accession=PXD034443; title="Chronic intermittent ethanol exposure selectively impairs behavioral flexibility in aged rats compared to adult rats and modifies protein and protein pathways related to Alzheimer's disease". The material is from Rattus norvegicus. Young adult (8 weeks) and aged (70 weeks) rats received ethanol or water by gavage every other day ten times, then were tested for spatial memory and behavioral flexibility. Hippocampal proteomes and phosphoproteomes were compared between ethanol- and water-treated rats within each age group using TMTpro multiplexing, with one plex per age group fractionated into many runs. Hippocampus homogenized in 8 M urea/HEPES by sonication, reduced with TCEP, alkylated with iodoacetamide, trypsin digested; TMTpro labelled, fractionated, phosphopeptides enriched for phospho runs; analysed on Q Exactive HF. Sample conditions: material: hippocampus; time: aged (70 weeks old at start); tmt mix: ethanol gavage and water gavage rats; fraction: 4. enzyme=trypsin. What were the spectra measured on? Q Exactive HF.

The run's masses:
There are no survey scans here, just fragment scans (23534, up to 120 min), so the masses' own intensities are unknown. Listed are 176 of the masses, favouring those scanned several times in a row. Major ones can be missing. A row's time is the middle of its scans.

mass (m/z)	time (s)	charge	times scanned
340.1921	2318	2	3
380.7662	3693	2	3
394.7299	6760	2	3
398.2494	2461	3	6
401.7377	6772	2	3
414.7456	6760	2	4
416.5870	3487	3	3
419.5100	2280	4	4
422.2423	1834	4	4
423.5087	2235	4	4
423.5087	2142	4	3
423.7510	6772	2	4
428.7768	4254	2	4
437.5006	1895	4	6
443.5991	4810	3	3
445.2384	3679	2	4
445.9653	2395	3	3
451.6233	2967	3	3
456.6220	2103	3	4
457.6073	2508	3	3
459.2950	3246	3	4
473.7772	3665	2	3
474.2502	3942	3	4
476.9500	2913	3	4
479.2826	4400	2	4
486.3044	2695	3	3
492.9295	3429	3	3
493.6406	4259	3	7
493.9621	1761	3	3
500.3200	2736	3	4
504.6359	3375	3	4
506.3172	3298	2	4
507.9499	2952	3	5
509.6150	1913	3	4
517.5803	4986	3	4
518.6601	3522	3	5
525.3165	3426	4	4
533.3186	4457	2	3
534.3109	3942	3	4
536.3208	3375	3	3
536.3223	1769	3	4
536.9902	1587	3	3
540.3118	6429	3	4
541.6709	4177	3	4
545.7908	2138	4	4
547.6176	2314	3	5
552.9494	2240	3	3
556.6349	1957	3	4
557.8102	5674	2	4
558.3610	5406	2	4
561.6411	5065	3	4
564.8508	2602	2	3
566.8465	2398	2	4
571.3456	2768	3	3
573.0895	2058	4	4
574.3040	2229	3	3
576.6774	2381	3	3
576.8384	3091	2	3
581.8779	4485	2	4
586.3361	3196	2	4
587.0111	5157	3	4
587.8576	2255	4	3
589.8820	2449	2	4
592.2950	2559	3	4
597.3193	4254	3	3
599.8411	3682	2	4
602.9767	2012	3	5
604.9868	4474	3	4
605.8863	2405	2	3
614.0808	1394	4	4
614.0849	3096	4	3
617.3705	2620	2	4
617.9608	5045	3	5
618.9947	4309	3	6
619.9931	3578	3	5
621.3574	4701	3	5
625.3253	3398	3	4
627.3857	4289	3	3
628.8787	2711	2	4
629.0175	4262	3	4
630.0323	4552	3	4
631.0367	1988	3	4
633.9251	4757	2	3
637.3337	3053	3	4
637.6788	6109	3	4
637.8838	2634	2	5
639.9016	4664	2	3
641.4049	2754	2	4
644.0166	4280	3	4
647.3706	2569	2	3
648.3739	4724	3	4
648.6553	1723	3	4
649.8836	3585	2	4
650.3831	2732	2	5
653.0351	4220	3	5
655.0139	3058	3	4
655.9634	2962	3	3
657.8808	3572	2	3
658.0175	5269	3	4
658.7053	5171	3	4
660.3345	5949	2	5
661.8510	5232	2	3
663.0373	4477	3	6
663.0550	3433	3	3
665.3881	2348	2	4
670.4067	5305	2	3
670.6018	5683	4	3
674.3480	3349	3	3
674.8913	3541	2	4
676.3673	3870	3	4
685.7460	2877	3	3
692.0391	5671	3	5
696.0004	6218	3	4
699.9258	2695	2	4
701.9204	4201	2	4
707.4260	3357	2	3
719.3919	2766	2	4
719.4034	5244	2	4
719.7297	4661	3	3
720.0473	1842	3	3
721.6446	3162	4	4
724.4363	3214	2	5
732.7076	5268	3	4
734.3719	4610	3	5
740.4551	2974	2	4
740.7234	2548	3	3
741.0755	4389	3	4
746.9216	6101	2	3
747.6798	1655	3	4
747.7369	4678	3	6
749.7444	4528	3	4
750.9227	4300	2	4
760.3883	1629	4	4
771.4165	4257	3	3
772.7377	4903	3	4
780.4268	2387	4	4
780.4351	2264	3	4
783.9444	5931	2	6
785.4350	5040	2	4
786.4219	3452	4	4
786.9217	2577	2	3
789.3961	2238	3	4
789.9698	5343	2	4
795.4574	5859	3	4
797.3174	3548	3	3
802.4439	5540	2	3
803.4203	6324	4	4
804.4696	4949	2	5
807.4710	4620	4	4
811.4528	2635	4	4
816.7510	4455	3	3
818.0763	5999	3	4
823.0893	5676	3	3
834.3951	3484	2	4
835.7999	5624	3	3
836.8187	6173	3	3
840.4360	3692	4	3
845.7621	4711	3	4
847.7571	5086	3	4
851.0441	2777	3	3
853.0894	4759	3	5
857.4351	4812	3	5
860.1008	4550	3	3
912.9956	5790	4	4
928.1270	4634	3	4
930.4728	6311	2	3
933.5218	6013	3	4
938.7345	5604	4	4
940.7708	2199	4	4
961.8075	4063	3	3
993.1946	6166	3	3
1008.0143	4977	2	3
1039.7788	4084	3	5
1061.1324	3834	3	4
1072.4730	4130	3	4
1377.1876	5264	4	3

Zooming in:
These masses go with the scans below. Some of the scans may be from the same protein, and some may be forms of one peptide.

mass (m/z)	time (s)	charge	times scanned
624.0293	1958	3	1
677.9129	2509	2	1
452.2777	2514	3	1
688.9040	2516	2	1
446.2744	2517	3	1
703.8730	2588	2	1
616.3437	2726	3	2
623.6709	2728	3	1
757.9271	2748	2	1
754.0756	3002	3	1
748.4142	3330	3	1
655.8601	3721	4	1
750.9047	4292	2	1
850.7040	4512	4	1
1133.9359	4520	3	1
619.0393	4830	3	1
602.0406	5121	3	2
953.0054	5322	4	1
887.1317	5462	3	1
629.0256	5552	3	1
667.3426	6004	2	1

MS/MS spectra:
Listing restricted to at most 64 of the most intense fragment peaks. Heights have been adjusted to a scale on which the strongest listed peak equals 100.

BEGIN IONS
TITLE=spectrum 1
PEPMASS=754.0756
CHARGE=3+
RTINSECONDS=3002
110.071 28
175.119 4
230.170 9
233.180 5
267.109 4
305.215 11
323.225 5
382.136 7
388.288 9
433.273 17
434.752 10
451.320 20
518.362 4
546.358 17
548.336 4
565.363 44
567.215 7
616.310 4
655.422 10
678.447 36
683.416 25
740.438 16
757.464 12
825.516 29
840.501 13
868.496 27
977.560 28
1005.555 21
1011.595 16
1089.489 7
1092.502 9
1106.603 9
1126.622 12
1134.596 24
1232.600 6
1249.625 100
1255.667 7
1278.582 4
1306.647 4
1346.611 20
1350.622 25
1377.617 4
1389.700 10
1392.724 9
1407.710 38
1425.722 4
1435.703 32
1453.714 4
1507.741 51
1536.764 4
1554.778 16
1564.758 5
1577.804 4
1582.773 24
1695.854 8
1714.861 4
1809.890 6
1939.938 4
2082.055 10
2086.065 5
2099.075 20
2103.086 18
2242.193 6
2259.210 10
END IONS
Explained peaks:
| m/z | ion |
|---|---|
| 451.320 | y(1) +K[+304.2071] |
| 565.363 | y(2) +N |
| 678.447 | y(3) +I |
| 825.516 | y(4) +F |
| 1011.595 | y(5) +W |
| 1126.622 | y(6) +D |
| 1255.667 | y(7) +E |
| 1392.724 | y(8) +H |
| 1577.804 | y(10) +GQ |
| 1714.861 | y(11) +H |
| 433.273 | b(1) +[+304.2071]-Q |
| 546.358 | b(2) +L |
| 683.416 | b(3) +H |
| 740.438 | b(4) +G |
| 868.496 | b(5) +Q |
| 434.752 | b(5)²⁺ |
| 1005.555 | b(6) +H |
| 1134.596 | b(7) +E |
| 1249.625 | b(8) +D |
| 1435.703 | b(9) +W |
| 1582.773 | b(10) +F |
| 1695.854 | b(11) +I |
| 1809.890 | b(12) +N |
| 548.336 | y(2)-NH3 |
| 1232.600 | b(8)-NH3 |
| 616.310 | b(8)-H2O²⁺ |
| 1564.758 | b(10)-H2O |
| 518.362 | a(2) |
| 655.422 | a(3) |
| 840.501 | a(5) |
| 977.560 | a(6) |
| 1106.603 | a(7) |
| 1407.710 | a(9) |
| 1554.778 | a(10) |
| 267.109 | internal HE |
| 382.136 | internal HED |
| 110.071 | imm H |
| 305.215 | tag ion |
First choice: [+304.2071]-QLHGQHEDWFINK[+304.2071] (near certain)

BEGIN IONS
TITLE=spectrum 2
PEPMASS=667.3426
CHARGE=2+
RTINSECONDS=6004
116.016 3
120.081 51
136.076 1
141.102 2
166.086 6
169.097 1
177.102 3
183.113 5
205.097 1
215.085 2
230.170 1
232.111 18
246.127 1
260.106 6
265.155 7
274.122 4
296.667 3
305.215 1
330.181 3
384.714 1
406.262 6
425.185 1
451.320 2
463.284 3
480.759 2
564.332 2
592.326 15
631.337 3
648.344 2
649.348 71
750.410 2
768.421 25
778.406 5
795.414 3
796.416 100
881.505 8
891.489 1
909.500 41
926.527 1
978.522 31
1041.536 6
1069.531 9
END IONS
Explained peaks:
| m/z | ion |
|---|---|
| 166.086 | y(1) +F |
| 265.155 | y(2) +V |
| 425.185 | y(3) +C[+57.0215] |
| 406.262 | b(1) +[+304.2071]-T |
| 463.284 | b(2) +G |
| 592.326 | b(3) +E |
| 649.348 | b(4) +G |
| 796.416 | b(5) +F |
| 909.500 | b(6) +L |
| 1069.531 | b(7) +C[+57.0215] |
| 631.337 | b(4)-H2O |
| 778.406 | b(5)-H2O |
| 891.489 | b(6)-H2O |
| 564.332 | a(3) |
| 768.421 | a(5) |
| 881.505 | a(6) |
| 1041.536 | a(7) |
| 177.102 | internal GF-CO |
| 205.097 | internal GF |
| 232.111 | internal C[+57.0215]V-CO |
| 246.127 | internal LC[+57.0215]-CO |
| 260.106 | internal C[+57.0215]V |
| 274.122 | internal LC[+57.0215] |
| 120.081 | imm F |
| 305.215 | tag ion |
First choice: [+304.2071]-TGEGFLC[+57.0215]VF (near certain)

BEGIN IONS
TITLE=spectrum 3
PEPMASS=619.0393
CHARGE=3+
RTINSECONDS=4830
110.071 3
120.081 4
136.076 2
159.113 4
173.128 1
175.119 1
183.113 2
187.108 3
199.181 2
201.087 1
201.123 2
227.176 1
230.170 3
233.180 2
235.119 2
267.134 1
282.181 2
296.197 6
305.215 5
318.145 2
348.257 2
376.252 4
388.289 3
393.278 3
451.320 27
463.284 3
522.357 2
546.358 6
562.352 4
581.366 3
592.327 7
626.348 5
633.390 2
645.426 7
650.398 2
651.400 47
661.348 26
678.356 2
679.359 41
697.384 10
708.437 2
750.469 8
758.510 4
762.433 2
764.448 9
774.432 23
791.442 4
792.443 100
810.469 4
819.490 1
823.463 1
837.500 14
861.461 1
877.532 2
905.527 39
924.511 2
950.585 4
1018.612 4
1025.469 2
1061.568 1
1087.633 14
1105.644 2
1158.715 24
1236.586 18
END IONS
Explained peaks:
| m/z | ion |
|---|---|
| 451.320 | y(1) +K[+304.2071] |
| 651.400 | y(3) +AE |
| 750.469 | y(4) +V |
| 837.500 | y(5) +S |
| 950.585 | y(6) +L |
| 376.252 | b(1) +[+304.2071]-A |
| 463.284 | b(2) +S |
| 592.327 | b(3) +E |
| 679.359 | b(4) +S |
| 792.443 | b(5) +L |
| 905.527 | b(6) +I |
| 1018.612 | b(7) +L |
| 1105.644 | b(8) +S |
| 562.352 | y(2)-H2O |
| 633.390 | y(3)-H2O |
| 819.490 | y(5)-H2O |
| 661.348 | b(4)-H2O |
| 774.432 | b(5)-H2O |
| 1087.633 | b(8)-H2O |
| 348.257 | a(1) |
| 764.448 | a(5) |
| 877.532 | a(6) |
| 159.113 | internal SV-CO |
| 173.128 | internal SL-CO |
| 183.113 | internal SL-H2O |
| 187.108 | internal SV |
| 199.181 | internal LI-CO |
| 201.087 | internal AE |
| 201.123 | internal SL |
| 227.176 | internal LI |
| 305.215 | tag ion |
First choice: [+304.2071]-ASESLILSVAEK[+304.2071] (near certain)

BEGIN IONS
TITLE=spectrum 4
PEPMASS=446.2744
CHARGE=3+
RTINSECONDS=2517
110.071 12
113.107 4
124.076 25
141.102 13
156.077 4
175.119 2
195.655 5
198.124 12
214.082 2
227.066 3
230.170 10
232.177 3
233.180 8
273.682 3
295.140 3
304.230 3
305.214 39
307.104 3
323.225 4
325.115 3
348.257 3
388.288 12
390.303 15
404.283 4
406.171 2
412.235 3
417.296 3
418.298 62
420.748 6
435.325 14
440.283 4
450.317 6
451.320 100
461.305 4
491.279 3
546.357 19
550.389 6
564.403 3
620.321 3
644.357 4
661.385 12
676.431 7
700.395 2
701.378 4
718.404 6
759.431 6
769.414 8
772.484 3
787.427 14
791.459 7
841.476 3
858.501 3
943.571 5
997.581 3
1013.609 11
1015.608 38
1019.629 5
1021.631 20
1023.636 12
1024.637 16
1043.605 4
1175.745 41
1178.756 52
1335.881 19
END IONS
Explained peaks:
| m/z | ion |
|---|---|
| 451.320 | y(1) +K[+304.2071] |
| 550.389 | y(2) +V |
| 676.431 | y(4) +GS[-18.0106] |
| 791.459 | y(5) +D |
| 418.298 | b(1) +[+304.2071]-L |
| 546.357 | b(2) +Q |
| 661.385 | b(3) +D |
| 718.404 | b(4) +G |
| 787.427 | b(5) +S[-18.0106] |
| 644.357 | b(3)-NH3 |
| 700.395 | b(4)-H2O |
| 701.378 | b(4)-NH3 |
| 769.414 | b(5)-H2O |
| 390.303 | a(1) |
| 759.431 | a(5) |
| 305.214 | tag ion |
First choice: [+304.2071]-LQDGS[-18.0106]VK[+304.2071] (very likely)

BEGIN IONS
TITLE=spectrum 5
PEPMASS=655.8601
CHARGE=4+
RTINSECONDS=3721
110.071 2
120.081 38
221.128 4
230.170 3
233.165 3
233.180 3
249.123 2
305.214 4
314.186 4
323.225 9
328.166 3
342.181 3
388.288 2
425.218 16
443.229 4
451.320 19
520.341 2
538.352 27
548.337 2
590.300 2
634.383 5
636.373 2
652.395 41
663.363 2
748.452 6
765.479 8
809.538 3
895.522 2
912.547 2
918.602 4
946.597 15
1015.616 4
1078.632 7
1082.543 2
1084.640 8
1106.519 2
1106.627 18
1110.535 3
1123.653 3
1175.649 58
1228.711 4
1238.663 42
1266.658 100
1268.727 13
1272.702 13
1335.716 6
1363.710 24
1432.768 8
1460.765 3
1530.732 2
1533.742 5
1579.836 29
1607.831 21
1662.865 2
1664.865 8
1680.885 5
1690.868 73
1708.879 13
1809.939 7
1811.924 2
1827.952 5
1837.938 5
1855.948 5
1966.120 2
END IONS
Explained peaks: nothing assigned
First choice: no reliable match

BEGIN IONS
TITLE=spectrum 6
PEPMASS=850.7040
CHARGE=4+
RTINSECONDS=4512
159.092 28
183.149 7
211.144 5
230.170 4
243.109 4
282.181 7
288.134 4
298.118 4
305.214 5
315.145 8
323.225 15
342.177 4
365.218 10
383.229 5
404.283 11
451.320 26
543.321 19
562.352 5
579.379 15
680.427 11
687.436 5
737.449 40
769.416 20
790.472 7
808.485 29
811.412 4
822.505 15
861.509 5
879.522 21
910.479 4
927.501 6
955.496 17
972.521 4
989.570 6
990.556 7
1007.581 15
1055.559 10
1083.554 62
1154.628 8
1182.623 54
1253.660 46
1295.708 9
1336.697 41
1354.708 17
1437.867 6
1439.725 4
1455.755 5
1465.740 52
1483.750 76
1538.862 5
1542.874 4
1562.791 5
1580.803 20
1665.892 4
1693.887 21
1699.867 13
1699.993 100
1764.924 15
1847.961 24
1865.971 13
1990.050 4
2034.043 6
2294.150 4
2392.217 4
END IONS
Explained peaks:
| m/z | ion |
|---|---|
| 451.320 | y(1) +K[+304.2071] |
| 579.379 | y(2) +Q |
| 680.427 | y(3) +T |
| 737.449 | y(4) +G |
| 808.485 | y(5) +A |
| 879.522 | y(6) +A |
| 1007.581 | y(7) +Q |
| 543.321 | b(2) +[+304.2071]-TH |
| 769.416 | b(4) +PE |
| 955.496 | b(5) +W |
| 1083.554 | b(6) +Q |
| 1182.623 | b(7) +V |
| 1253.660 | b(8) +A |
| 1354.708 | b(9) +T |
| 1483.750 | b(10) +E |
| 1580.803 | b(11) +P |
| 1693.887 | b(12) +I |
| 1764.924 | b(13) +A |
| 1865.971 | b(14) +T |
| 2294.150 | b(17) +WQN |
| 562.352 | y(2)-NH3 |
| 790.472 | y(5)-H2O |
| 861.509 | y(6)-H2O |
| 989.570 | y(7)-H2O |
| 990.556 | y(7)-NH3 |
| 1336.697 | b(9)-H2O |
| 1465.740 | b(10)-H2O |
| 1562.791 | b(11)-H2O |
| 1847.961 | b(14)-H2O |
| 2034.043 | b(15)-H2O |
| 927.501 | a(5) |
| 1055.559 | a(6) |
| 1154.628 | a(7) |
| 1455.755 | a(10) |
| 1665.892 | a(12) |
| 183.149 | internal PI-CO |
| 211.144 | internal PI |
| 243.109 | internal QN |
| 282.181 | internal PIA |
| 288.134 | internal TW |
| 315.145 | internal WQ |
| 342.177 | internal QNV |
| 383.229 | internal PIAT |
| 159.092 | imm W |
| 305.214 | tag ion |
First choice: [+304.2071]-THPEWQVATEPIATWQNVQAAGTQK[+304.2071] (near certain)

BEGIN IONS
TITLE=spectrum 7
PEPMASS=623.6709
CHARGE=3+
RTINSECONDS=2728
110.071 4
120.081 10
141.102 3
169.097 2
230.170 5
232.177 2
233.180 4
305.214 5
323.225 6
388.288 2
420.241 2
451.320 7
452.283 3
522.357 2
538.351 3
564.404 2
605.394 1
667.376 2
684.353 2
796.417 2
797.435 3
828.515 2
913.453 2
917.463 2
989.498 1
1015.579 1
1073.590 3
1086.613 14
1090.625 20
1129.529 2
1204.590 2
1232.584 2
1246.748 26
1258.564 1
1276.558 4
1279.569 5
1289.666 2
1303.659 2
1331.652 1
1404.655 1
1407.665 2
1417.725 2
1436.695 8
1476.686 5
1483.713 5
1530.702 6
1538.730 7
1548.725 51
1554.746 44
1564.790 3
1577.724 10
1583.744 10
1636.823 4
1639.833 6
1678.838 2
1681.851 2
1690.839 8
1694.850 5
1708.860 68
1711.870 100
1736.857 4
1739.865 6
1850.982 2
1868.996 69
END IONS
Explained peaks: nothing assigned
First choice: no reliable match

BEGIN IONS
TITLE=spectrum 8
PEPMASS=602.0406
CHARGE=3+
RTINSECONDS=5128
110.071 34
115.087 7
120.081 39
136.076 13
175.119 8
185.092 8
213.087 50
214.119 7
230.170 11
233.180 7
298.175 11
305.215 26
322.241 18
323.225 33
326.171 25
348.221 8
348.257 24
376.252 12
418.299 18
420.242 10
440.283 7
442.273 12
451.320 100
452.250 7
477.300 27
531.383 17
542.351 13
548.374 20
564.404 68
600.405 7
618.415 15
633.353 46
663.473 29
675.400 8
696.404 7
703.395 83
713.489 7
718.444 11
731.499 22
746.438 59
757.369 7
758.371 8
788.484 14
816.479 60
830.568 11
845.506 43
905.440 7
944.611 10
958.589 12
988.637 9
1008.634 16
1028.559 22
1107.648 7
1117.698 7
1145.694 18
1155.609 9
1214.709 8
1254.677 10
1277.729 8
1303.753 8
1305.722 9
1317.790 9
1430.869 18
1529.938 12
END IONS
Explained peaks:
| m/z | ion |
|---|---|
| 451.320 | y(1) +K[+304.2071] |
| 564.404 | y(2) +L |
| 663.473 | y(3) +V |
| 988.637 | y(6) +PDI |
| 376.252 | b(1) +[+304.2071]-A |
| 477.300 | b(2) +T |
| 703.395 | b(4) +PE |
| 816.479 | b(5) +I |
| 1028.559 | b(7) +PD |
| 348.257 | a(1) |
| 675.400 | a(4) |
| 788.484 | a(5) |
| 326.171 | internal IPD |
| 305.215 | tag ion |
First choice: [+304.2071]-ATPEIPDIVLK[+304.2071] (near certain)

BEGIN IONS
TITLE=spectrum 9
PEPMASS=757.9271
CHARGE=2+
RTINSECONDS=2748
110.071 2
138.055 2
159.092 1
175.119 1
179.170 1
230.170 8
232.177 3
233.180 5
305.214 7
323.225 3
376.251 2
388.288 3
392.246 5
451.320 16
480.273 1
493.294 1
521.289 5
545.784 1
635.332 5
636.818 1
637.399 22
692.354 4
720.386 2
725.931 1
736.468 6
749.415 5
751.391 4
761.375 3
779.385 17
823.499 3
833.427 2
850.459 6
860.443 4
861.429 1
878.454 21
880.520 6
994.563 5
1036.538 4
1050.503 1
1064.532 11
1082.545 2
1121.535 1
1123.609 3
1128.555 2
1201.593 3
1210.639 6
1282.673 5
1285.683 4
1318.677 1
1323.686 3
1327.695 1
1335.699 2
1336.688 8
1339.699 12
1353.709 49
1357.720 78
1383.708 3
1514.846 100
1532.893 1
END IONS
Explained peaks:
| m/z | ion |
|---|---|
| 451.320 | y(1) +K[+304.2071] |
| 637.399 | y(2) +W |
| 736.468 | y(3) +V |
| 823.499 | y(4) +S |
| 880.520 | y(5) +G |
| 994.563 | y(6) +N |
| 1123.609 | y(7) +E |
| 392.246 | b(1) +[+304.2071]-S |
| 521.289 | b(2) +E |
| 635.332 | b(3) +N |
| 692.354 | b(4) +G |
| 779.385 | b(5) +S |
| 878.454 | b(6) +V |
| 1064.532 | b(7) +W |
| 761.375 | b(5)-H2O |
| 860.443 | b(6)-H2O |
| 861.429 | b(6)-NH3 |
| 493.294 | a(2) |
| 751.391 | a(5) |
| 850.459 | a(6) |
| 1036.538 | a(7) |
| 749.415 | parent-NH3²⁺ |
| 1514.846 | parent |
| 159.092 | imm W |
| 305.214 | tag ion |
First choice: [+304.2071]-SENGSVWK[+304.2071] (near certain)

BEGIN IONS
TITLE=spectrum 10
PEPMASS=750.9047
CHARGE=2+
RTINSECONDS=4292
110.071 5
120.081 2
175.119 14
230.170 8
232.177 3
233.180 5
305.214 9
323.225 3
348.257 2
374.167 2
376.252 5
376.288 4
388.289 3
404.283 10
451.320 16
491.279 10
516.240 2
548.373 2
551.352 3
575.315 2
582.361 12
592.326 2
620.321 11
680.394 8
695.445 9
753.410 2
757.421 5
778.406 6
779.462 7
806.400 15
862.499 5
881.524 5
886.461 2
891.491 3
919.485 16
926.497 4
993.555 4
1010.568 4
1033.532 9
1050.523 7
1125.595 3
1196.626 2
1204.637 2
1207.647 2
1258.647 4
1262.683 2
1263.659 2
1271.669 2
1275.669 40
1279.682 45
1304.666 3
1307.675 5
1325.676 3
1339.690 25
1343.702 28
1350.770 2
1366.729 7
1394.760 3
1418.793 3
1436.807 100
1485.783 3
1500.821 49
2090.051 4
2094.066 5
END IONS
Explained peaks:
| m/z | ion |
|---|---|
| 175.119 | y(1) +R |
| 575.315 | y(5) |
| 404.283 | b(1) +[+304.2071]-V |
| 551.352 | b(2) +F |
| 680.394 | b(3) +E |
| 779.462 | b(4) +V |
| 926.497 | b(5) +M[+15.9949] |
| 374.167 | y(3)-NH3 |
| 757.421 | y(7)-CH4SO |
| 886.461 | y(8)-CH4SO |
| 1033.532 | y(9)-CH4SO |
| 862.499 | b(5)-CH4SO |
| 376.288 | a(1) |
| 120.081 | imm F |
| 305.214 | tag ion |
First choice: [+304.2071]-VFEVM[+15.9949]LATDR (very likely)
Probable second peptide in the scan: [+304.2071]-ADEWLMK[+304.2071], charge 2, m/z 750.92; its peaks: y(1) 451.320, b(2) 491.279, y(2) 582.361, b(3) 620.321, y(3) 695.445, b(4) 806.400, y(4) 881.524, b(5) 919.485, y(5) 1010.568, b(6) 1050.523, y(6) 1125.595

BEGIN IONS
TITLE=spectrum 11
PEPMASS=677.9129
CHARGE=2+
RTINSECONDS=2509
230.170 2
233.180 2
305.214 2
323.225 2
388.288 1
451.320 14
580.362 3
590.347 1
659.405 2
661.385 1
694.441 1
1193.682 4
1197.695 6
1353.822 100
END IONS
Against scan 4, the neutral mass is about 18.01 Da heavier. The peaks in common include scan 4's b(3) and y(1). Shifted by that mass: scan 4's y(4) to 694.441.
Explained peaks:
| m/z | ion |
|---|---|
| 451.320 | y(1) +K[+304.2071] |
| 694.441 | y(4) +GSV |
| 661.385 | b(3) +[+304.2071]-LQD |
| 305.214 | tag ion |
First choice: [+304.2071]-LQDGSVK[+304.2071] (very likely)

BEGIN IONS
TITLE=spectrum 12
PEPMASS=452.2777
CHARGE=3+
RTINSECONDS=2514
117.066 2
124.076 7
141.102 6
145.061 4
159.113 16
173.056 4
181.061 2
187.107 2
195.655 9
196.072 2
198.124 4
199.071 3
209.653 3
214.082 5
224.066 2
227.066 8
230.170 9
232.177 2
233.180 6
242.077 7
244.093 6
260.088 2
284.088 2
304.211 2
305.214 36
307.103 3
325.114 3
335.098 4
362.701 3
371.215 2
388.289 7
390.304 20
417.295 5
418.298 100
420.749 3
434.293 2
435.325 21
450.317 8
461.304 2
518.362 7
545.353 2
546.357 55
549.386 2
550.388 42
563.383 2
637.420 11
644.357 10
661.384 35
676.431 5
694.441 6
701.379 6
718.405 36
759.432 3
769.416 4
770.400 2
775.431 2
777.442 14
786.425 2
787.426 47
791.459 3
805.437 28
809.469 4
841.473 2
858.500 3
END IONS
Relative to scan 4, the neutral mass is about 18.01 Da heavier. The peaks in common include scan 4's b(1), b(2), b(3), b(4) and y(2). Moved by the same mass: scan 4's b(5) to 805.437, y(4) to 694.441, y(5) to 809.469.
Explained peaks:
| m/z | ion |
|---|---|
| 550.388 | y(2) +VK[+304.2071] |
| 637.420 | y(3) +S |
| 694.441 | y(4) +G |
| 809.469 | y(5) +D |
| 418.298 | b(1) +[+304.2071]-L |
| 546.357 | b(2) +Q |
| 661.384 | b(3) +D |
| 718.405 | b(4) +G |
| 805.437 | b(5) +S |
| 434.293 | y(1)-NH3 |
| 676.431 | y(4)-H2O |
| 791.459 | y(5)-H2O |
| 644.357 | b(3)-NH3 |
| 701.379 | b(4)-NH3 |
| 787.426 | b(5)-H2O |
| 390.304 | a(1) |
| 518.362 | a(2) |
| 777.442 | a(5) |
| 117.066 | internal GS-CO |
| 145.061 | internal GS |
| 159.113 | internal SV-CO |
| 173.056 | internal DG |
| 187.107 | internal SV |
| 242.077 | internal DGS-H2O |
| 244.093 | internal QD |
| 260.088 | internal DGS |
| 305.214 | tag ion |
First choice: [+304.2071]-LQDGSVK[+304.2071] (near certain)

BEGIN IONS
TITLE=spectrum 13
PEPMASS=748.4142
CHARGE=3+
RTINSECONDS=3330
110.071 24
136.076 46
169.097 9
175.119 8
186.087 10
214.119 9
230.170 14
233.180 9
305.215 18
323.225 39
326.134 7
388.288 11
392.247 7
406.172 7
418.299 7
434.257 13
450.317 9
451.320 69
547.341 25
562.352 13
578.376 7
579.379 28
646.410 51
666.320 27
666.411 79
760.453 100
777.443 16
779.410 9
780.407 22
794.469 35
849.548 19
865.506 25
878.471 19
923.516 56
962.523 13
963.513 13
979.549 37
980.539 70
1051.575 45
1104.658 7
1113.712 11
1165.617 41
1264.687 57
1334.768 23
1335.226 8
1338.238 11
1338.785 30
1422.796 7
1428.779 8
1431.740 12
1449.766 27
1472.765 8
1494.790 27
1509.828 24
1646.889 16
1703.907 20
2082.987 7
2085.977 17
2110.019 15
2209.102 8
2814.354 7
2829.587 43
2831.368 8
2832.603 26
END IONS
Explained peaks:
| m/z | ion |
|---|---|
| 451.320 | y(1) +K[+304.2071] |
| 579.379 | y(2) +Q |
| 666.411 | y(3) +S |
| 794.469 | y(4) +Q |
| 865.506 | y(5) +A |
| 979.549 | y(6) +N |
| 434.257 | b(1) +[+304.2071]-E |
| 547.341 | b(2) +L |
| 646.410 | b(3) +V |
| 760.453 | b(4) +N |
| 923.516 | b(5) +Y |
| 980.539 | b(6) +G |
| 1051.575 | b(7) +A |
| 1165.617 | b(8) +N |
| 1264.687 | b(9) +V |
| 1449.766 | b(11) +NA |
| 562.352 | y(2)-NH3 |
| 777.443 | y(4)-NH3 |
| 962.523 | b(6)-H2O |
| 963.513 | b(6)-NH3 |
| 186.087 | internal AN |
| 214.119 | internal VN |
| 406.172 | internal NYGA |
| 136.076 | imm Y |
| 305.215 | tag ion |
First choice: [+304.2071]-ELVNYGANVNAQSQK[+304.2071] (near certain)

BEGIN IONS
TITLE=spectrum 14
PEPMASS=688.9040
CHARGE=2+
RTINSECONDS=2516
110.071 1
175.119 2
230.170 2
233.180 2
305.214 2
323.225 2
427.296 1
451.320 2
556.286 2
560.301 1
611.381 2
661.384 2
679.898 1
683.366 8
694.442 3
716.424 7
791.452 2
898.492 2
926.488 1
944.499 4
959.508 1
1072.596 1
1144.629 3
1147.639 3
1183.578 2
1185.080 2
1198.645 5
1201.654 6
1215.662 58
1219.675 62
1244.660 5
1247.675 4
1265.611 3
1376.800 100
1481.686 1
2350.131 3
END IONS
Explained peaks:
| m/z | ion |
|---|---|
| 451.320 | y(1) +K[+304.2071] |
| 694.442 | y(4) +GSV |
| 959.508 | y(6) +QD[+21.9819] |
| 683.366 | b(3) +[+304.2071]-LQD[+21.9819] |
| 926.488 | b(6) +GSV |
| 898.492 | a(6) |
| 679.898 | parent-H2O²⁺ |
| 1376.800 | parent |
| 305.214 | tag ion |
First choice: [+304.2071]-LQDGSVK[+304.2071] with a sodium ion in place of a proton (+21.982 Da) (unlocalised) (long shot)

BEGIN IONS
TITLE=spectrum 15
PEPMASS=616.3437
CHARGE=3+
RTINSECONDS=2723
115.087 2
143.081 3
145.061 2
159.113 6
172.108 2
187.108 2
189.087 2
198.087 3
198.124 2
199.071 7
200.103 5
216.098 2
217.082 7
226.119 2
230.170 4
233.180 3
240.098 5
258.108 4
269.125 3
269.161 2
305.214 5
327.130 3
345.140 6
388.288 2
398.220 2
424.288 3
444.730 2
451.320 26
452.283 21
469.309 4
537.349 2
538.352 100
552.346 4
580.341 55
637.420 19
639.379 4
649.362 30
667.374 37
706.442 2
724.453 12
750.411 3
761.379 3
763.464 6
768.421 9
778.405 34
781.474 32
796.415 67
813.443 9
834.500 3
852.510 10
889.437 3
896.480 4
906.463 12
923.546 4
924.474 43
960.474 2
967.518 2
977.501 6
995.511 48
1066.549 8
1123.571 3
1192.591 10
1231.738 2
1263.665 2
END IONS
Explained peaks:
| m/z | ion |
|---|---|
| 451.320 | y(1) +K[+304.2071] |
| 538.352 | y(2) +S |
| 637.420 | y(3) +V |
| 724.453 | y(4) +S |
| 781.474 | y(5) +G |
| 852.510 | y(6) +A |
| 923.546 | y(7) +A |
| 452.283 | b(1) +[+304.2071]-F |
| 580.341 | b(2) +Q |
| 667.374 | b(3) +S |
| 796.415 | b(4) +E |
| 924.474 | b(5) +Q |
| 995.511 | b(6) +A |
| 1066.549 | b(7) +A |
| 1123.571 | b(8) +G |
| 706.442 | y(4)-H2O |
| 763.464 | y(5)-H2O |
| 834.500 | y(6)-H2O |
| 649.362 | b(3)-H2O |
| 778.405 | b(4)-H2O |
| 906.463 | b(5)-H2O |
| 977.501 | b(6)-H2O |
| 1192.591 | b(9)-H2O |
| 424.288 | a(1) |
| 552.346 | a(2) |
| 639.379 | a(3) |
| 768.421 | a(4) |
| 896.480 | a(5) |
| 967.518 | a(6) |
| 115.087 | internal AA-CO |
| 143.081 | internal AA |
| 145.061 | internal GS |
| 159.113 | internal SV-CO |
| 172.108 | internal QA-CO |
| 187.108 | internal SV |
| 189.087 | internal SE-CO |
| 198.087 | internal QS-H2O |
| 199.071 | internal SE-H2O |
| 200.103 | internal QA |
| 216.098 | internal QS |
| 217.082 | internal SE |
| 240.098 | internal EQ-H2O |
| 258.108 | internal EQ |
| 327.130 | internal QSE-H2O |
| 345.140 | internal QSE |
| 305.214 | tag ion |
First choice: [+304.2071]-FQSEQAAGSVSK[+304.2071] (near certain)

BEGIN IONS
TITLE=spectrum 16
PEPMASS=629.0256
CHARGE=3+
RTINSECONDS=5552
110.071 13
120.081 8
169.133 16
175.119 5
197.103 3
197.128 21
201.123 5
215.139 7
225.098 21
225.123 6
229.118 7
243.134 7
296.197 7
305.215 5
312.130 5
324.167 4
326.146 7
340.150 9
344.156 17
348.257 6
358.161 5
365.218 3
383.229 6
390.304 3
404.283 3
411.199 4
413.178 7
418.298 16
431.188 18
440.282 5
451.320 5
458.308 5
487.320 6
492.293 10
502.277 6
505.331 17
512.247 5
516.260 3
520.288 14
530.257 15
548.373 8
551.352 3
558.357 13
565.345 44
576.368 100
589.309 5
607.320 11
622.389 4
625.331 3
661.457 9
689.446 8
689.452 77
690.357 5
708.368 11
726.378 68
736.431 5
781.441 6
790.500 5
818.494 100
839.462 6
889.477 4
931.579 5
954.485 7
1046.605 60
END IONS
Explained peaks:
| m/z | ion |
|---|---|
| 344.156 | y(3) +HST |
| 431.188 | y(4) +S |
| 530.257 | y(5) +V |
| 726.378 | y(7) +PV |
| 839.462 | y(8) +I |
| 954.485 | y(9) +D |
| 418.298 | b(1) +[+304.2071]-L |
| 505.331 | b(2) +S |
| 576.368 | b(3) +A |
| 689.452 | b(4) +I |
| 818.494 | b(5) +E |
| 931.579 | b(6) +I |
| 1046.605 | b(7) +D |
| 326.146 | y(3)-H2O |
| 413.178 | y(4)-H2O |
| 512.247 | y(5)-H2O |
| 708.368 | y(7)-H2O |
| 487.320 | b(2)-H2O |
| 558.357 | b(3)-H2O |
| 390.304 | a(1) |
| 548.373 | a(3) |
| 661.457 | a(4) |
| 790.500 | a(5) |
| 169.133 | internal PV-CO |
| 197.103 | internal SH-CO |
| 197.128 | internal PV |
| 201.123 | internal ID-CO |
| 215.139 | internal IE-CO |
| 225.098 | internal SH |
| 225.123 | internal IE-H2O |
| 229.118 | internal ID |
| 243.134 | internal IE |
| 296.197 | internal PVV |
| 312.130 | internal SHS |
| 324.167 | internal VSH |
| 340.150 | internal EID-H2O |
| 358.161 | internal EID |
| 383.229 | internal PVVS |
| 411.199 | internal VSHS |
| 520.288 | internal PVVSH |
| 607.320 | internal PVVSHS |
| 110.071 | imm H |
| 305.215 | tag ion |
First choice: [+304.2071]-LSAIEIDIPVVSHST (near certain)

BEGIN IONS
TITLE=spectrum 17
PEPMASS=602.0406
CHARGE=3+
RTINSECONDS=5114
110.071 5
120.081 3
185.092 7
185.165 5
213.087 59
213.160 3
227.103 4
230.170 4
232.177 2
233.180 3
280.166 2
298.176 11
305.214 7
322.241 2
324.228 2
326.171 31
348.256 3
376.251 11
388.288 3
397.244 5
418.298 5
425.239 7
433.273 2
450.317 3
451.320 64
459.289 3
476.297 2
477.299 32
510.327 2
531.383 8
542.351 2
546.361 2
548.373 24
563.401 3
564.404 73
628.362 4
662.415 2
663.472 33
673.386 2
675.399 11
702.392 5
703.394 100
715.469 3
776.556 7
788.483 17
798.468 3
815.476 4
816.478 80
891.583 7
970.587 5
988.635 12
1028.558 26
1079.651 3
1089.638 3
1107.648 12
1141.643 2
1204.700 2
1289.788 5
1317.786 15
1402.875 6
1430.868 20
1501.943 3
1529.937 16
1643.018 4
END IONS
The same precursor as scan 8 and at about the same time. Shared peaks include that scan's b(2), b(4), b(5), b(7), y(1), y(2), y(3) and y(6).
Explained peaks:
| m/z | ion |
|---|---|
| 451.320 | y(1) +K[+304.2071] |
| 564.404 | y(2) +L |
| 663.472 | y(3) +V |
| 776.556 | y(4) +I |
| 891.583 | y(5) +D |
| 988.635 | y(6) +P |
| 376.251 | b(1) +[+304.2071]-A |
| 477.299 | b(2) +T |
| 703.394 | b(4) +PE |
| 816.478 | b(5) +I |
| 1028.558 | b(7) +PD |
| 1141.643 | b(8) +I |
| 459.289 | b(2)-H2O |
| 798.468 | b(5)-H2O |
| 348.256 | a(1) |
| 546.361 | a(3) |
| 675.399 | a(4) |
| 788.483 | a(5) |
| 185.092 | internal PD-CO |
| 185.165 | internal IV-CO |
| 213.087 | internal PD |
| 213.160 | internal IV |
| 227.103 | internal PE |
| 326.171 | internal IPD |
| 425.239 | internal PDIV |
| 305.214 | tag ion |
First choice: [+304.2071]-ATPEIPDIVLK[+304.2071] (near certain)

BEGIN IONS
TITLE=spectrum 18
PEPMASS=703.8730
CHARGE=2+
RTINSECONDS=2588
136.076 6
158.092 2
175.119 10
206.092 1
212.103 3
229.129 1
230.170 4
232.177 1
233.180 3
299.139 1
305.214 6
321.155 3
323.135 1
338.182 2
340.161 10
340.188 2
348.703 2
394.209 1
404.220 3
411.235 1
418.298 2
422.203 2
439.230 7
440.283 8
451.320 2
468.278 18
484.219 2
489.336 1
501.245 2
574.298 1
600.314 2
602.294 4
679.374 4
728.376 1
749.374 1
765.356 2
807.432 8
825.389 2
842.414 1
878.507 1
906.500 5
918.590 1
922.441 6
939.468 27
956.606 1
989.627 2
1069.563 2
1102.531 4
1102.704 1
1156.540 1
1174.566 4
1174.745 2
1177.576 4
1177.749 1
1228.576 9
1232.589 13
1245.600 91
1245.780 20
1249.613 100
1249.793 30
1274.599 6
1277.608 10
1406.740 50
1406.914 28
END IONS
Explained peaks:
| m/z | ion |
|---|---|
| 175.119 | y(1) +R |
| 338.182 | y(2) +Y |
| 501.245 | y(3) +Y |
| 600.314 | y(4) +V |
| 728.376 | y(5) +Q |
| 842.414 | y(6) +N |
| 939.468 | y(7) +P |
| 468.278 | b(1) +[+304.2071]-Y |
| 679.374 | b(3) +PN |
| 807.432 | b(4) +Q |
| 906.500 | b(5) +V |
| 1069.563 | b(6) +Y |
| 158.092 | y(1)-NH3 |
| 321.155 | y(2)-NH3 |
| 484.219 | y(3)-NH3 |
| 825.389 | y(6)-NH3 |
| 922.441 | y(7)-NH3 |
| 440.283 | a(1) |
| 878.507 | a(5) |
| 1406.740 | parent |
| 340.161 | internal PNQ |
| 439.230 | internal PNQV |
| 602.294 | internal PNQVY |
| 765.356 | internal PNQVYY |
| 136.076 | imm Y |
| 305.214 | tag ion |
First choice: [+304.2071]-YPNQVYYR (near certain)

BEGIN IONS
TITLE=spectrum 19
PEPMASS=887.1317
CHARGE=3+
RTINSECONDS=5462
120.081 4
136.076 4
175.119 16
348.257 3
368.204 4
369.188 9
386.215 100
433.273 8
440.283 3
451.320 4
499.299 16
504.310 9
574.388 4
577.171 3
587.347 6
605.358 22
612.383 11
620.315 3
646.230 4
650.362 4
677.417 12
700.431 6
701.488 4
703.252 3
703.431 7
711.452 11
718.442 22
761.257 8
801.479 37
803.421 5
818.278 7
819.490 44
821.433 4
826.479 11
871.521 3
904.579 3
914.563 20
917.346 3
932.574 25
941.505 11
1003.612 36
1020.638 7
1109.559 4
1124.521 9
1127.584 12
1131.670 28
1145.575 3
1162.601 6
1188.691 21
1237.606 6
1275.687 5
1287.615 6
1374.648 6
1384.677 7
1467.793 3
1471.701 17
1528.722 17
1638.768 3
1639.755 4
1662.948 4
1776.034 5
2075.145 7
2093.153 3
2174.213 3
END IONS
Explained peaks:
| m/z | ion |
|---|---|
| 175.119 | y(1) +R |
| 386.215 | y(3) +PN |
| 499.299 | y(4) +I |
| 612.383 | y(5) +L |
| 711.452 | y(6) +V |
| 826.479 | y(7) +D |
| 941.505 | y(8) +D |
| 1127.584 | y(9) +W |
| 1287.615 | y(10) +C[+57.0215] |
| 1374.648 | y(11) +S |
| 1471.701 | y(12) +P |
| 1528.722 | y(13) +G |
| 433.273 | b(1) +[+304.2071]-Q |
| 504.310 | b(2) +A |
| 605.358 | b(3) +T |
| 718.442 | b(4) +L |
| 819.490 | b(5) +T |
| 932.574 | b(6) +L |
| 1003.612 | b(7) +A |
| 1131.670 | b(8) +Q |
| 1188.691 | b(9) +G |
| 368.204 | y(3)-H2O |
| 369.188 | y(3)-NH3 |
| 1638.768 | y(14)-H2O |
| 1639.755 | y(14)-NH3 |
| 587.347 | b(3)-H2O |
| 700.431 | b(4)-H2O |
| 801.479 | b(5)-H2O |
| 914.563 | b(6)-H2O |
| 904.579 | a(6) |
| 577.171 | internal C[+57.0215]WDD |
| 646.230 | internal PSC[+57.0215]WD |
| 761.257 | internal PSC[+57.0215]WDD |
First choice: [+304.2071]-QATLTLAQGPSC[+57.0215]WDDVLIPNR (near certain)

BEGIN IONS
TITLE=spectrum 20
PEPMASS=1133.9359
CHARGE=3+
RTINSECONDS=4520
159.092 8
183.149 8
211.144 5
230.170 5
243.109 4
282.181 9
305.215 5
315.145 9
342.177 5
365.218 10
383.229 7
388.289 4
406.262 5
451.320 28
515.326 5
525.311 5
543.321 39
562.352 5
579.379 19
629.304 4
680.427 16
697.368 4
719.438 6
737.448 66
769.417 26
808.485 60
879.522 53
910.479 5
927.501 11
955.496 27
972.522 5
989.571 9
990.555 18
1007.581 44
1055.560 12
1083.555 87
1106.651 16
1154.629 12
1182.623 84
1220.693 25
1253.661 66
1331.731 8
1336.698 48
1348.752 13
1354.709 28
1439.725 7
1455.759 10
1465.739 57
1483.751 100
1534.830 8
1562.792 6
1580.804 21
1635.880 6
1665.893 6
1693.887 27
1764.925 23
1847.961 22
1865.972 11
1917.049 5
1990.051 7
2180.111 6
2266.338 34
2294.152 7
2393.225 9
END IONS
Same neutral mass as scan 6, at another charge and at about the same time. Shared peaks include scan 6's b(17), y(1), y(2), y(3), y(4), y(5), y(6) and y(7).
Explained peaks:
| m/z | ion |
|---|---|
| 451.320 | y(1) +K[+304.2071] |
| 579.379 | y(2) +Q |
| 680.427 | y(3) +T |
| 737.448 | y(4) +G |
| 808.485 | y(5) +A |
| 879.522 | y(6) +A |
| 1007.581 | y(7) +Q |
| 1106.651 | y(8) +V |
| 1220.693 | y(9) +N |
| 1348.752 | y(10) +Q |
| 1534.830 | y(11) +W |
| 1635.880 | y(12) +T |
| 1917.049 | y(15) +PIA |
| 406.262 | b(1) +[+304.2071]-T |
| 543.321 | b(2) +H |
| 769.417 | b(4) +PE |
| 955.496 | b(5) +W |
| 1083.555 | b(6) +Q |
| 1182.623 | b(7) +V |
| 1253.661 | b(8) +A |
| 1354.709 | b(9) +T |
| 1483.751 | b(10) +E |
| 1580.804 | b(11) +P |
| 1693.887 | b(12) +I |
| 1764.925 | b(13) +A |
| 1865.972 | b(14) +T |
| 2180.111 | b(16) +WQ |
| 2294.152 | b(17) +N |
| 2393.225 | b(18) +V |
| 562.352 | y(2)-NH3 |
| 719.438 | y(4)-H2O |
| 989.571 | y(7)-H2O |
| 990.555 | y(7)-NH3 |
| 1331.731 | y(10)-NH3 |
| 525.311 | b(2)-H2O |
| 1336.698 | b(9)-H2O |
| 1465.739 | b(10)-H2O |
| 1562.792 | b(11)-H2O |
| 1847.961 | b(14)-H2O |
| 515.326 | a(2) |
| 927.501 | a(5) |
| 1055.560 | a(6) |
| 1154.629 | a(7) |
| 1455.759 | a(10) |
| 1665.893 | a(12) |
| 183.149 | internal PI-CO |
| 211.144 | internal PI |
| 243.109 | internal QN |
| 282.181 | internal PIA |
| 315.145 | internal WQ |
| 342.177 | internal QNV |
| 383.229 | internal PIAT |
| 697.368 | internal PIATWQ |
| 159.092 | imm W |
| 305.215 | tag ion |
First choice: [+304.2071]-THPEWQVATEPIATWQNVQAAGTQK[+304.2071] (near certain)

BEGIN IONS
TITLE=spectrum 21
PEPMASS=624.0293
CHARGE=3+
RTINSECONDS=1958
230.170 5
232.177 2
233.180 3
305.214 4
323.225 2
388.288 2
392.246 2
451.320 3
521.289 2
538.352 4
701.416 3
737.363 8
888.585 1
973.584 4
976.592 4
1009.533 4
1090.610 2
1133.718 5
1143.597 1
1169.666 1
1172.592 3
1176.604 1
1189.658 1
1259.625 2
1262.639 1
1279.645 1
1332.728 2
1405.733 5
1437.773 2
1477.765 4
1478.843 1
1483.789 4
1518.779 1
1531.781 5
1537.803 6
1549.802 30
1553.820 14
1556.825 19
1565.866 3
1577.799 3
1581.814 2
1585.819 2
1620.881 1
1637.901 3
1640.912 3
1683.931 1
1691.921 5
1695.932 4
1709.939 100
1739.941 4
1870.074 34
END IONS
Explained peaks:
| m/z | ion |
|---|---|
| 451.320 | y(1) +K[+304.2071] |
| 538.352 | y(2) +S |
| 701.416 | y(3) +Y |
| 1133.718 | y(4) +K[+304.2071] |
| 1478.843 | y(7) +ETD |
| 392.246 | b(1) +[+304.2071]-S |
| 521.289 | b(2) +E |
| 737.363 | b(4) +TD |
| 1169.666 | b(5) +K[+304.2071] |
| 1332.728 | b(6) +Y |
| 1870.074 | parent |
| 305.214 | tag ion |
First choice: [+304.2071]-SETDK[+304.2071]YSK[+304.2071] (very likely)

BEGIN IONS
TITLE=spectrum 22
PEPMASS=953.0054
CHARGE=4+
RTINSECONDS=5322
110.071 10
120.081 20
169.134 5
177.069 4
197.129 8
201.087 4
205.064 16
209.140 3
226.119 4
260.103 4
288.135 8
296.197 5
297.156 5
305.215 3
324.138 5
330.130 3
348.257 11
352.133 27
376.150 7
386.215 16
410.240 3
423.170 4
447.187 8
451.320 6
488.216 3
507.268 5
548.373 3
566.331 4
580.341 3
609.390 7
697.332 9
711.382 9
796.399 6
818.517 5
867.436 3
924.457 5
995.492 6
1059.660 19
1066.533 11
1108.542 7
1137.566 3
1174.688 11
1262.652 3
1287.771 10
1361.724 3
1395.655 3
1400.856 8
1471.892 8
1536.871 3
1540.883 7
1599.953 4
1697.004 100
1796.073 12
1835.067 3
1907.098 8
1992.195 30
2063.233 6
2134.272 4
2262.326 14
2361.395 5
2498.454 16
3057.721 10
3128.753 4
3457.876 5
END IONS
Explained peaks:
| m/z | ion |
|---|---|
| 386.215 | y(4) |
| 818.517 | y(5) +K[+304.2071] |
| 1059.660 | y(7) +QL |
| 1174.688 | y(8) +D |
| 1287.771 | y(9) +I |
| 1400.856 | y(10) +L |
| 1471.892 | y(11) +A |
| 1599.953 | y(12) +Q |
| 1697.004 | y(13) +P |
| 1796.073 | y(14) +V |
| 1992.195 | y(16) +PV |
| 2063.233 | y(17) +A |
| 2134.272 | y(18) +A |
| 2262.326 | y(20) +GA |
| 2361.395 | y(21) +V |
| 2498.454 | y(22) +H |
| 3057.721 | y(27) |
| 3128.753 | y(28) +A |
| 3457.876 | y(31) +AEE |
| 205.064 | b(2) +M[+15.9949]G |
| 352.133 | b(3) +F |
| 423.170 | b(4) +A |
| 288.135 | b(3)-CH4SO |
| 488.216 | b(5)-CH4SO |
| 177.069 | a(2) |
| 324.138 | a(3) |
| 169.134 | internal PV-CO |
| 197.129 | internal PV |
| 201.087 | internal AE |
| 226.119 | internal PQ |
| 296.197 | internal PVV |
| 297.156 | internal PQA |
| 330.130 | internal AEE |
| 376.150 | internal PYD |
| 410.240 | internal PQAL |
| 447.187 | internal APYD |
| 697.332 | internal PYDAIH |
| 110.071 | imm H |
| 120.081 | imm F |
| 305.215 | tag ion |
First choice: M[+15.9949]GFAEEAPYDAIHVGAAAPVVPQALIDQLK[+304.2071]PGGR (near certain)

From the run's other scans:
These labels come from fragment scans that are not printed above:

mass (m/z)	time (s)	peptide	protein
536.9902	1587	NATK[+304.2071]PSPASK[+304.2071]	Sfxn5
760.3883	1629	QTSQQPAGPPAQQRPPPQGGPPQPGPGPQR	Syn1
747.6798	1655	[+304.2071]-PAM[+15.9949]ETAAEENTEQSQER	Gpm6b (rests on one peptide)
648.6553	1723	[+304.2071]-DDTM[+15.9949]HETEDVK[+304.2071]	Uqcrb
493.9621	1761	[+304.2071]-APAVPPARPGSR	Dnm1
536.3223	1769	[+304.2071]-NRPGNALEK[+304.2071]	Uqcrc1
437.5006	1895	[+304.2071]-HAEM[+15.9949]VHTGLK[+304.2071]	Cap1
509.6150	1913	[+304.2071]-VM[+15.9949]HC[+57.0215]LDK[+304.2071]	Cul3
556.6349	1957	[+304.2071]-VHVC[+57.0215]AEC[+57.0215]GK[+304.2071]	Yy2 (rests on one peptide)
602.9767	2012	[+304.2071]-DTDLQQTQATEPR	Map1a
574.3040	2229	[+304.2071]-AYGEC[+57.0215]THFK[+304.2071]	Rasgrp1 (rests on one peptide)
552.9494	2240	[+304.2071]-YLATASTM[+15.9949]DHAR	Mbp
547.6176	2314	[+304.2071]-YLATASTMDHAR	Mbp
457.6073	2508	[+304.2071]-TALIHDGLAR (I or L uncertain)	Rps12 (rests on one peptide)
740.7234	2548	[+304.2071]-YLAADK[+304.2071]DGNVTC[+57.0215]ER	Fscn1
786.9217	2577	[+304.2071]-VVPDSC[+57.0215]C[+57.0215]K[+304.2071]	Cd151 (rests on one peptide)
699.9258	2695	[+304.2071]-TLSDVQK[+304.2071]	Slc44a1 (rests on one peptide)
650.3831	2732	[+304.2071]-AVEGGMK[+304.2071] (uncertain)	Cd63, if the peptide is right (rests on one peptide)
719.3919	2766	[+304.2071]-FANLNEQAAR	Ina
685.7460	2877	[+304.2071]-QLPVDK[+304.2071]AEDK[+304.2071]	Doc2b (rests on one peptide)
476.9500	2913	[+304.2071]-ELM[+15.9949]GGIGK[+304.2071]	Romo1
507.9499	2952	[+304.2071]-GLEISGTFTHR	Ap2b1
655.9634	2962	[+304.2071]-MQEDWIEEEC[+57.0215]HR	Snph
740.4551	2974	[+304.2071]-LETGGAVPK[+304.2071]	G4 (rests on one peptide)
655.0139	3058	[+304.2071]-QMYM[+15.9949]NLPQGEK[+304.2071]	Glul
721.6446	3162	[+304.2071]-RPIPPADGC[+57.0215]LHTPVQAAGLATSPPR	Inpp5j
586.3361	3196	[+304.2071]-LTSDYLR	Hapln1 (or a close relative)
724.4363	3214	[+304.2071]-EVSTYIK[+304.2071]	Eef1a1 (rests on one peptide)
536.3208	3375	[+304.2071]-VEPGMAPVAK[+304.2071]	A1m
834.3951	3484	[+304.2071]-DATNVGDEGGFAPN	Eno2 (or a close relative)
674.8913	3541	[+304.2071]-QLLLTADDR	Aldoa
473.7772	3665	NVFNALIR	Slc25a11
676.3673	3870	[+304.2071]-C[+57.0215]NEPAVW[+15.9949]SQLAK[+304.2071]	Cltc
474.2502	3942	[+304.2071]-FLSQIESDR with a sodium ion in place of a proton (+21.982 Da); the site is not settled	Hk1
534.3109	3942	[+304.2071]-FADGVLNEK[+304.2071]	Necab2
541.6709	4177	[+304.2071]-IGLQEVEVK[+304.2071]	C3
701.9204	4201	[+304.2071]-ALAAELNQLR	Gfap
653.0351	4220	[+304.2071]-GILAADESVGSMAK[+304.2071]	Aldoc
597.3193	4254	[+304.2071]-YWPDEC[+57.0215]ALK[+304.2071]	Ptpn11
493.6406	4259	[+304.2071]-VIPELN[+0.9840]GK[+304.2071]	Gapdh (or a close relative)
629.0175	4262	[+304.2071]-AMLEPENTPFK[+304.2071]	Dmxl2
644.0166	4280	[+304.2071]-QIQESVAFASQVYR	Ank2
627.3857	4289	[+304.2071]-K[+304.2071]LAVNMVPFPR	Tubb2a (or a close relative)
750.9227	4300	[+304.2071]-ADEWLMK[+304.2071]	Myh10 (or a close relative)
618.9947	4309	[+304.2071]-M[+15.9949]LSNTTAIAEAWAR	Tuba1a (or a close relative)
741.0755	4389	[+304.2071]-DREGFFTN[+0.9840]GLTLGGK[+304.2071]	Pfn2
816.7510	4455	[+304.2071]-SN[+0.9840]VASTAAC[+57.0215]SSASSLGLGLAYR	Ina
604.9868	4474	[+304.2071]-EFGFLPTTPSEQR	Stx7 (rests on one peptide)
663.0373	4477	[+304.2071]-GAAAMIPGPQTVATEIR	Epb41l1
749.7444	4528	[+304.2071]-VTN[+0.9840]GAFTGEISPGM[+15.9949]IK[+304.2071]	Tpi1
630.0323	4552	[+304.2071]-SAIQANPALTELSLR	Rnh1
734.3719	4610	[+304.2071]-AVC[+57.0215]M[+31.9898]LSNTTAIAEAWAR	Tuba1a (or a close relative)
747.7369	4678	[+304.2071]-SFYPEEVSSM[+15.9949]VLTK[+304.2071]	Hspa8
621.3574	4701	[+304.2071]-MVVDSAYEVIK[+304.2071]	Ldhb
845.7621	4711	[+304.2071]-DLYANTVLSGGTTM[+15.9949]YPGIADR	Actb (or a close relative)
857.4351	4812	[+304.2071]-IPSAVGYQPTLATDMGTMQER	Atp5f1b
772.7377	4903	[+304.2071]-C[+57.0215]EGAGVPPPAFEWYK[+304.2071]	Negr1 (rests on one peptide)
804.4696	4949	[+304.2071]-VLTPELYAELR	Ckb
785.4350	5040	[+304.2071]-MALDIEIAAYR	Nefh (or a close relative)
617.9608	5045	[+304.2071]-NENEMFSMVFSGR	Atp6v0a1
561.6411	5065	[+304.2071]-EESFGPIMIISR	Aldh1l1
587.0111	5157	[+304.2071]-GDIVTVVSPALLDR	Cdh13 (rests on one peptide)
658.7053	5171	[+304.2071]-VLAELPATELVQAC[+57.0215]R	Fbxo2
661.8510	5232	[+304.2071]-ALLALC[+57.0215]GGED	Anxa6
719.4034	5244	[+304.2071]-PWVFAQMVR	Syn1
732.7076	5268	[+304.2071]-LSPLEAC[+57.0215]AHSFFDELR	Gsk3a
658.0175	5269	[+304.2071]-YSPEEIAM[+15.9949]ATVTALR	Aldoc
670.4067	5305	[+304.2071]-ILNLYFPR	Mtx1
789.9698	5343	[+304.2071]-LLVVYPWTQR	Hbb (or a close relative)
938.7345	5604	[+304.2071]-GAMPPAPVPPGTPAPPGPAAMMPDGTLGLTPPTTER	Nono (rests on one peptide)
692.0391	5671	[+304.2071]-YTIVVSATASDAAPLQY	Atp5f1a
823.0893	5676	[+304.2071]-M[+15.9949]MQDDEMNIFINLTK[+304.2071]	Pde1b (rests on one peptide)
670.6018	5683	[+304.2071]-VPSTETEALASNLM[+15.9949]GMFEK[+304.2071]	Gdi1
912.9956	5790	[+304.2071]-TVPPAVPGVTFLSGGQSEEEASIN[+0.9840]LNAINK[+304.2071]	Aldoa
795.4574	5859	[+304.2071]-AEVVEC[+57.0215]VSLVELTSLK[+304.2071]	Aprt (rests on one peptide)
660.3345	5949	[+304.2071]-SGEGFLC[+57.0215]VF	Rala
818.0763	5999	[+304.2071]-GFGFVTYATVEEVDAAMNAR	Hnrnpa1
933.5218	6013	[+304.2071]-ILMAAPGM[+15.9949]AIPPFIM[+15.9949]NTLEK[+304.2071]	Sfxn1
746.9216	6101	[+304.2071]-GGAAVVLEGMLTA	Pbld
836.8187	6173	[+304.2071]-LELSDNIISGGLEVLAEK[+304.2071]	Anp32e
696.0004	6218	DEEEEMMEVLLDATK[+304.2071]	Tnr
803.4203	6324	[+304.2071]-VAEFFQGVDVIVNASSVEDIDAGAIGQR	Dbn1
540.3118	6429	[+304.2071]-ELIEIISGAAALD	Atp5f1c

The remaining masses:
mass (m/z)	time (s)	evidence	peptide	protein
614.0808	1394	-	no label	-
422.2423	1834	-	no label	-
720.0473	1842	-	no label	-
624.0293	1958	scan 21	[+304.2071]-SETDK[+304.2071]YSK[+304.2071]	Cars1
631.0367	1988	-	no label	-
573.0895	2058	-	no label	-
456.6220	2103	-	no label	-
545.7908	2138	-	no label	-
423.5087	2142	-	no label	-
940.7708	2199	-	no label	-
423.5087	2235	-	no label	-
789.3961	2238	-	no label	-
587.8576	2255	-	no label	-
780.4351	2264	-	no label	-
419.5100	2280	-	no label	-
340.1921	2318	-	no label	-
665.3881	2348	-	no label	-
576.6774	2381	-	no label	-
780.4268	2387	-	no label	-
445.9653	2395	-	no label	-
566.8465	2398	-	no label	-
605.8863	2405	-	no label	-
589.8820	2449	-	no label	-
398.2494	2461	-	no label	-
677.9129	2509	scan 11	[+304.2071]-LQDGSVK[+304.2071]	Pcmt1
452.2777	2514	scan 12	[+304.2071]-LQDGSVK[+304.2071]	Pcmt1
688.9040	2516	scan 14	[+304.2071]-LQDGSVK[+304.2071] plus a sodium ion in place of a proton (+21.982 Da), site not determined (only a guess)	Pcmt1, if the peptide is right
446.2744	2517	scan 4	[+304.2071]-LQDGS[-18.0106]VK[+304.2071]	Pcmt1
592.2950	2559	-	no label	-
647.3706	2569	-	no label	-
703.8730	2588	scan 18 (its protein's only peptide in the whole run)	[+304.2071]-YPNQVYYR	Prnp (rests on one peptide)
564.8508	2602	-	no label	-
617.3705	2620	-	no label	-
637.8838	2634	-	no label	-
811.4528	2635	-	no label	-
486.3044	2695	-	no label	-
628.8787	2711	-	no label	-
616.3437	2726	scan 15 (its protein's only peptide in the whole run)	[+304.2071]-FQSEQAAGSVSK[+304.2071]	Fis1 (rests on one peptide)
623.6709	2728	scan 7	no label	-
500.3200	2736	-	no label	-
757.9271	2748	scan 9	[+304.2071]-SENGSVWK[+304.2071]	Ank1
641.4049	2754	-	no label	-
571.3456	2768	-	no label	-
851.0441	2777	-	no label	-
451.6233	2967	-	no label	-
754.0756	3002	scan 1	[+304.2071]-QLHGQHEDWFINK[+304.2071]	Dguok
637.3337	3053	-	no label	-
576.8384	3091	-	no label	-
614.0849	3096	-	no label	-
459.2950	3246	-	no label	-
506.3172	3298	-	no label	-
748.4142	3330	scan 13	[+304.2071]-ELVNYGANVNAQSQK[+304.2071]	Ank1
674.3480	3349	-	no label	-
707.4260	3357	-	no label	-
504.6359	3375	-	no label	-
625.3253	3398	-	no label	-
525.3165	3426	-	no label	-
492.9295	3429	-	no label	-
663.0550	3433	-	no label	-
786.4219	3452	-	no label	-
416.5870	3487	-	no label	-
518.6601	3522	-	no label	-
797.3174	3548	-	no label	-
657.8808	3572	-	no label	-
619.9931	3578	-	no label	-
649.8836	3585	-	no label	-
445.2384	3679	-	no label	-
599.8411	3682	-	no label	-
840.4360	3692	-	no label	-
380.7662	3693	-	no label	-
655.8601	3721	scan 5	no label	-
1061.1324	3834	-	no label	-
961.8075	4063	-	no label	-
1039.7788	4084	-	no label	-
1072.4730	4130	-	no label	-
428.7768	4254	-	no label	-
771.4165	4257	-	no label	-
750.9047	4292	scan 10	[+304.2071]-VFEVM[+15.9949]LATDR	Pcmt1
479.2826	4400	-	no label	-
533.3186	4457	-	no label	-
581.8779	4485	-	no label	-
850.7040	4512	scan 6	[+304.2071]-THPEWQVATEPIATWQNVQAAGTQK[+304.2071]	Dguok
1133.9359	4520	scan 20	[+304.2071]-THPEWQVATEPIATWQNVQAAGTQK[+304.2071]	Dguok
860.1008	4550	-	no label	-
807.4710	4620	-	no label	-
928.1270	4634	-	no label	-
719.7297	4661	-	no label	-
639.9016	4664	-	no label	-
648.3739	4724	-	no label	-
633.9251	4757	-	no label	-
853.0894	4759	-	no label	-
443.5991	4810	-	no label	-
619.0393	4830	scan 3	[+304.2071]-ASESLILSVAEK[+304.2071]	Mia3
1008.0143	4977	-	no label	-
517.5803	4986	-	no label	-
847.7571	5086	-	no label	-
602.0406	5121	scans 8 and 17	[+304.2071]-ATPEIPDIVLK[+304.2071]	Mia3
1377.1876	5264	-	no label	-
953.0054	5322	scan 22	M[+15.9949]GFAEEAPYDAIHVGAAAPVVPQALIDQLK[+304.2071]PGGR	Pcmt1
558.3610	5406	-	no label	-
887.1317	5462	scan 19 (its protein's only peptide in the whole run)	[+304.2071]-QATLTLAQGPSC[+57.0215]WDDVLIPNR	Prkn (rests on one peptide)
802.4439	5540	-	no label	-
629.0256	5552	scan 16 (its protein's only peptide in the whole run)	[+304.2071]-LSAIEIDIPVVSHST	Cldn12 (rests on one peptide)
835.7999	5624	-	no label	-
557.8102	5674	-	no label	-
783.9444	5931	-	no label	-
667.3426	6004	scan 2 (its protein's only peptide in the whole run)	[+304.2071]-TGEGFLC[+57.0215]VF	Kras (or a close relative) (rests on one peptide)
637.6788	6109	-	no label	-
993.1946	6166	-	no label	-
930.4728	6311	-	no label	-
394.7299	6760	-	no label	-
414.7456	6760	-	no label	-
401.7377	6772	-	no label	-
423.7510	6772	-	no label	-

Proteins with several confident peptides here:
- Scans 1, 6 and 20: 2 peptides of Deoxyguanosine kinase (Dguok, D3ZDE4). These scans cover residues 61-85 and 277-289 of its 334 residues.
- Scans 3, 8 and 17: 2 peptides of MIA SH3 domain ER export factor 3 (Mia3, A0ABK0LMS4). These scans cover residues 894-904 and 969-980 of its 1968 residues.
- Scans 4, 10, 11, 12 and 22: 3 peptides of Protein-L-isoaspartate(D-aspartate) O-methyltransferase (Pcmt1, P22062). These scans cover residues 28-37, 145-178 and 198-204 of its 227 residues. Scan 14 may belong here too.
- Scans 9 and 13: 2 peptides of Ankyrin 1 (Ank1, A0ABK0LZJ1). These scans cover residues 129-143 and 1052-1059 of its 1907 residues.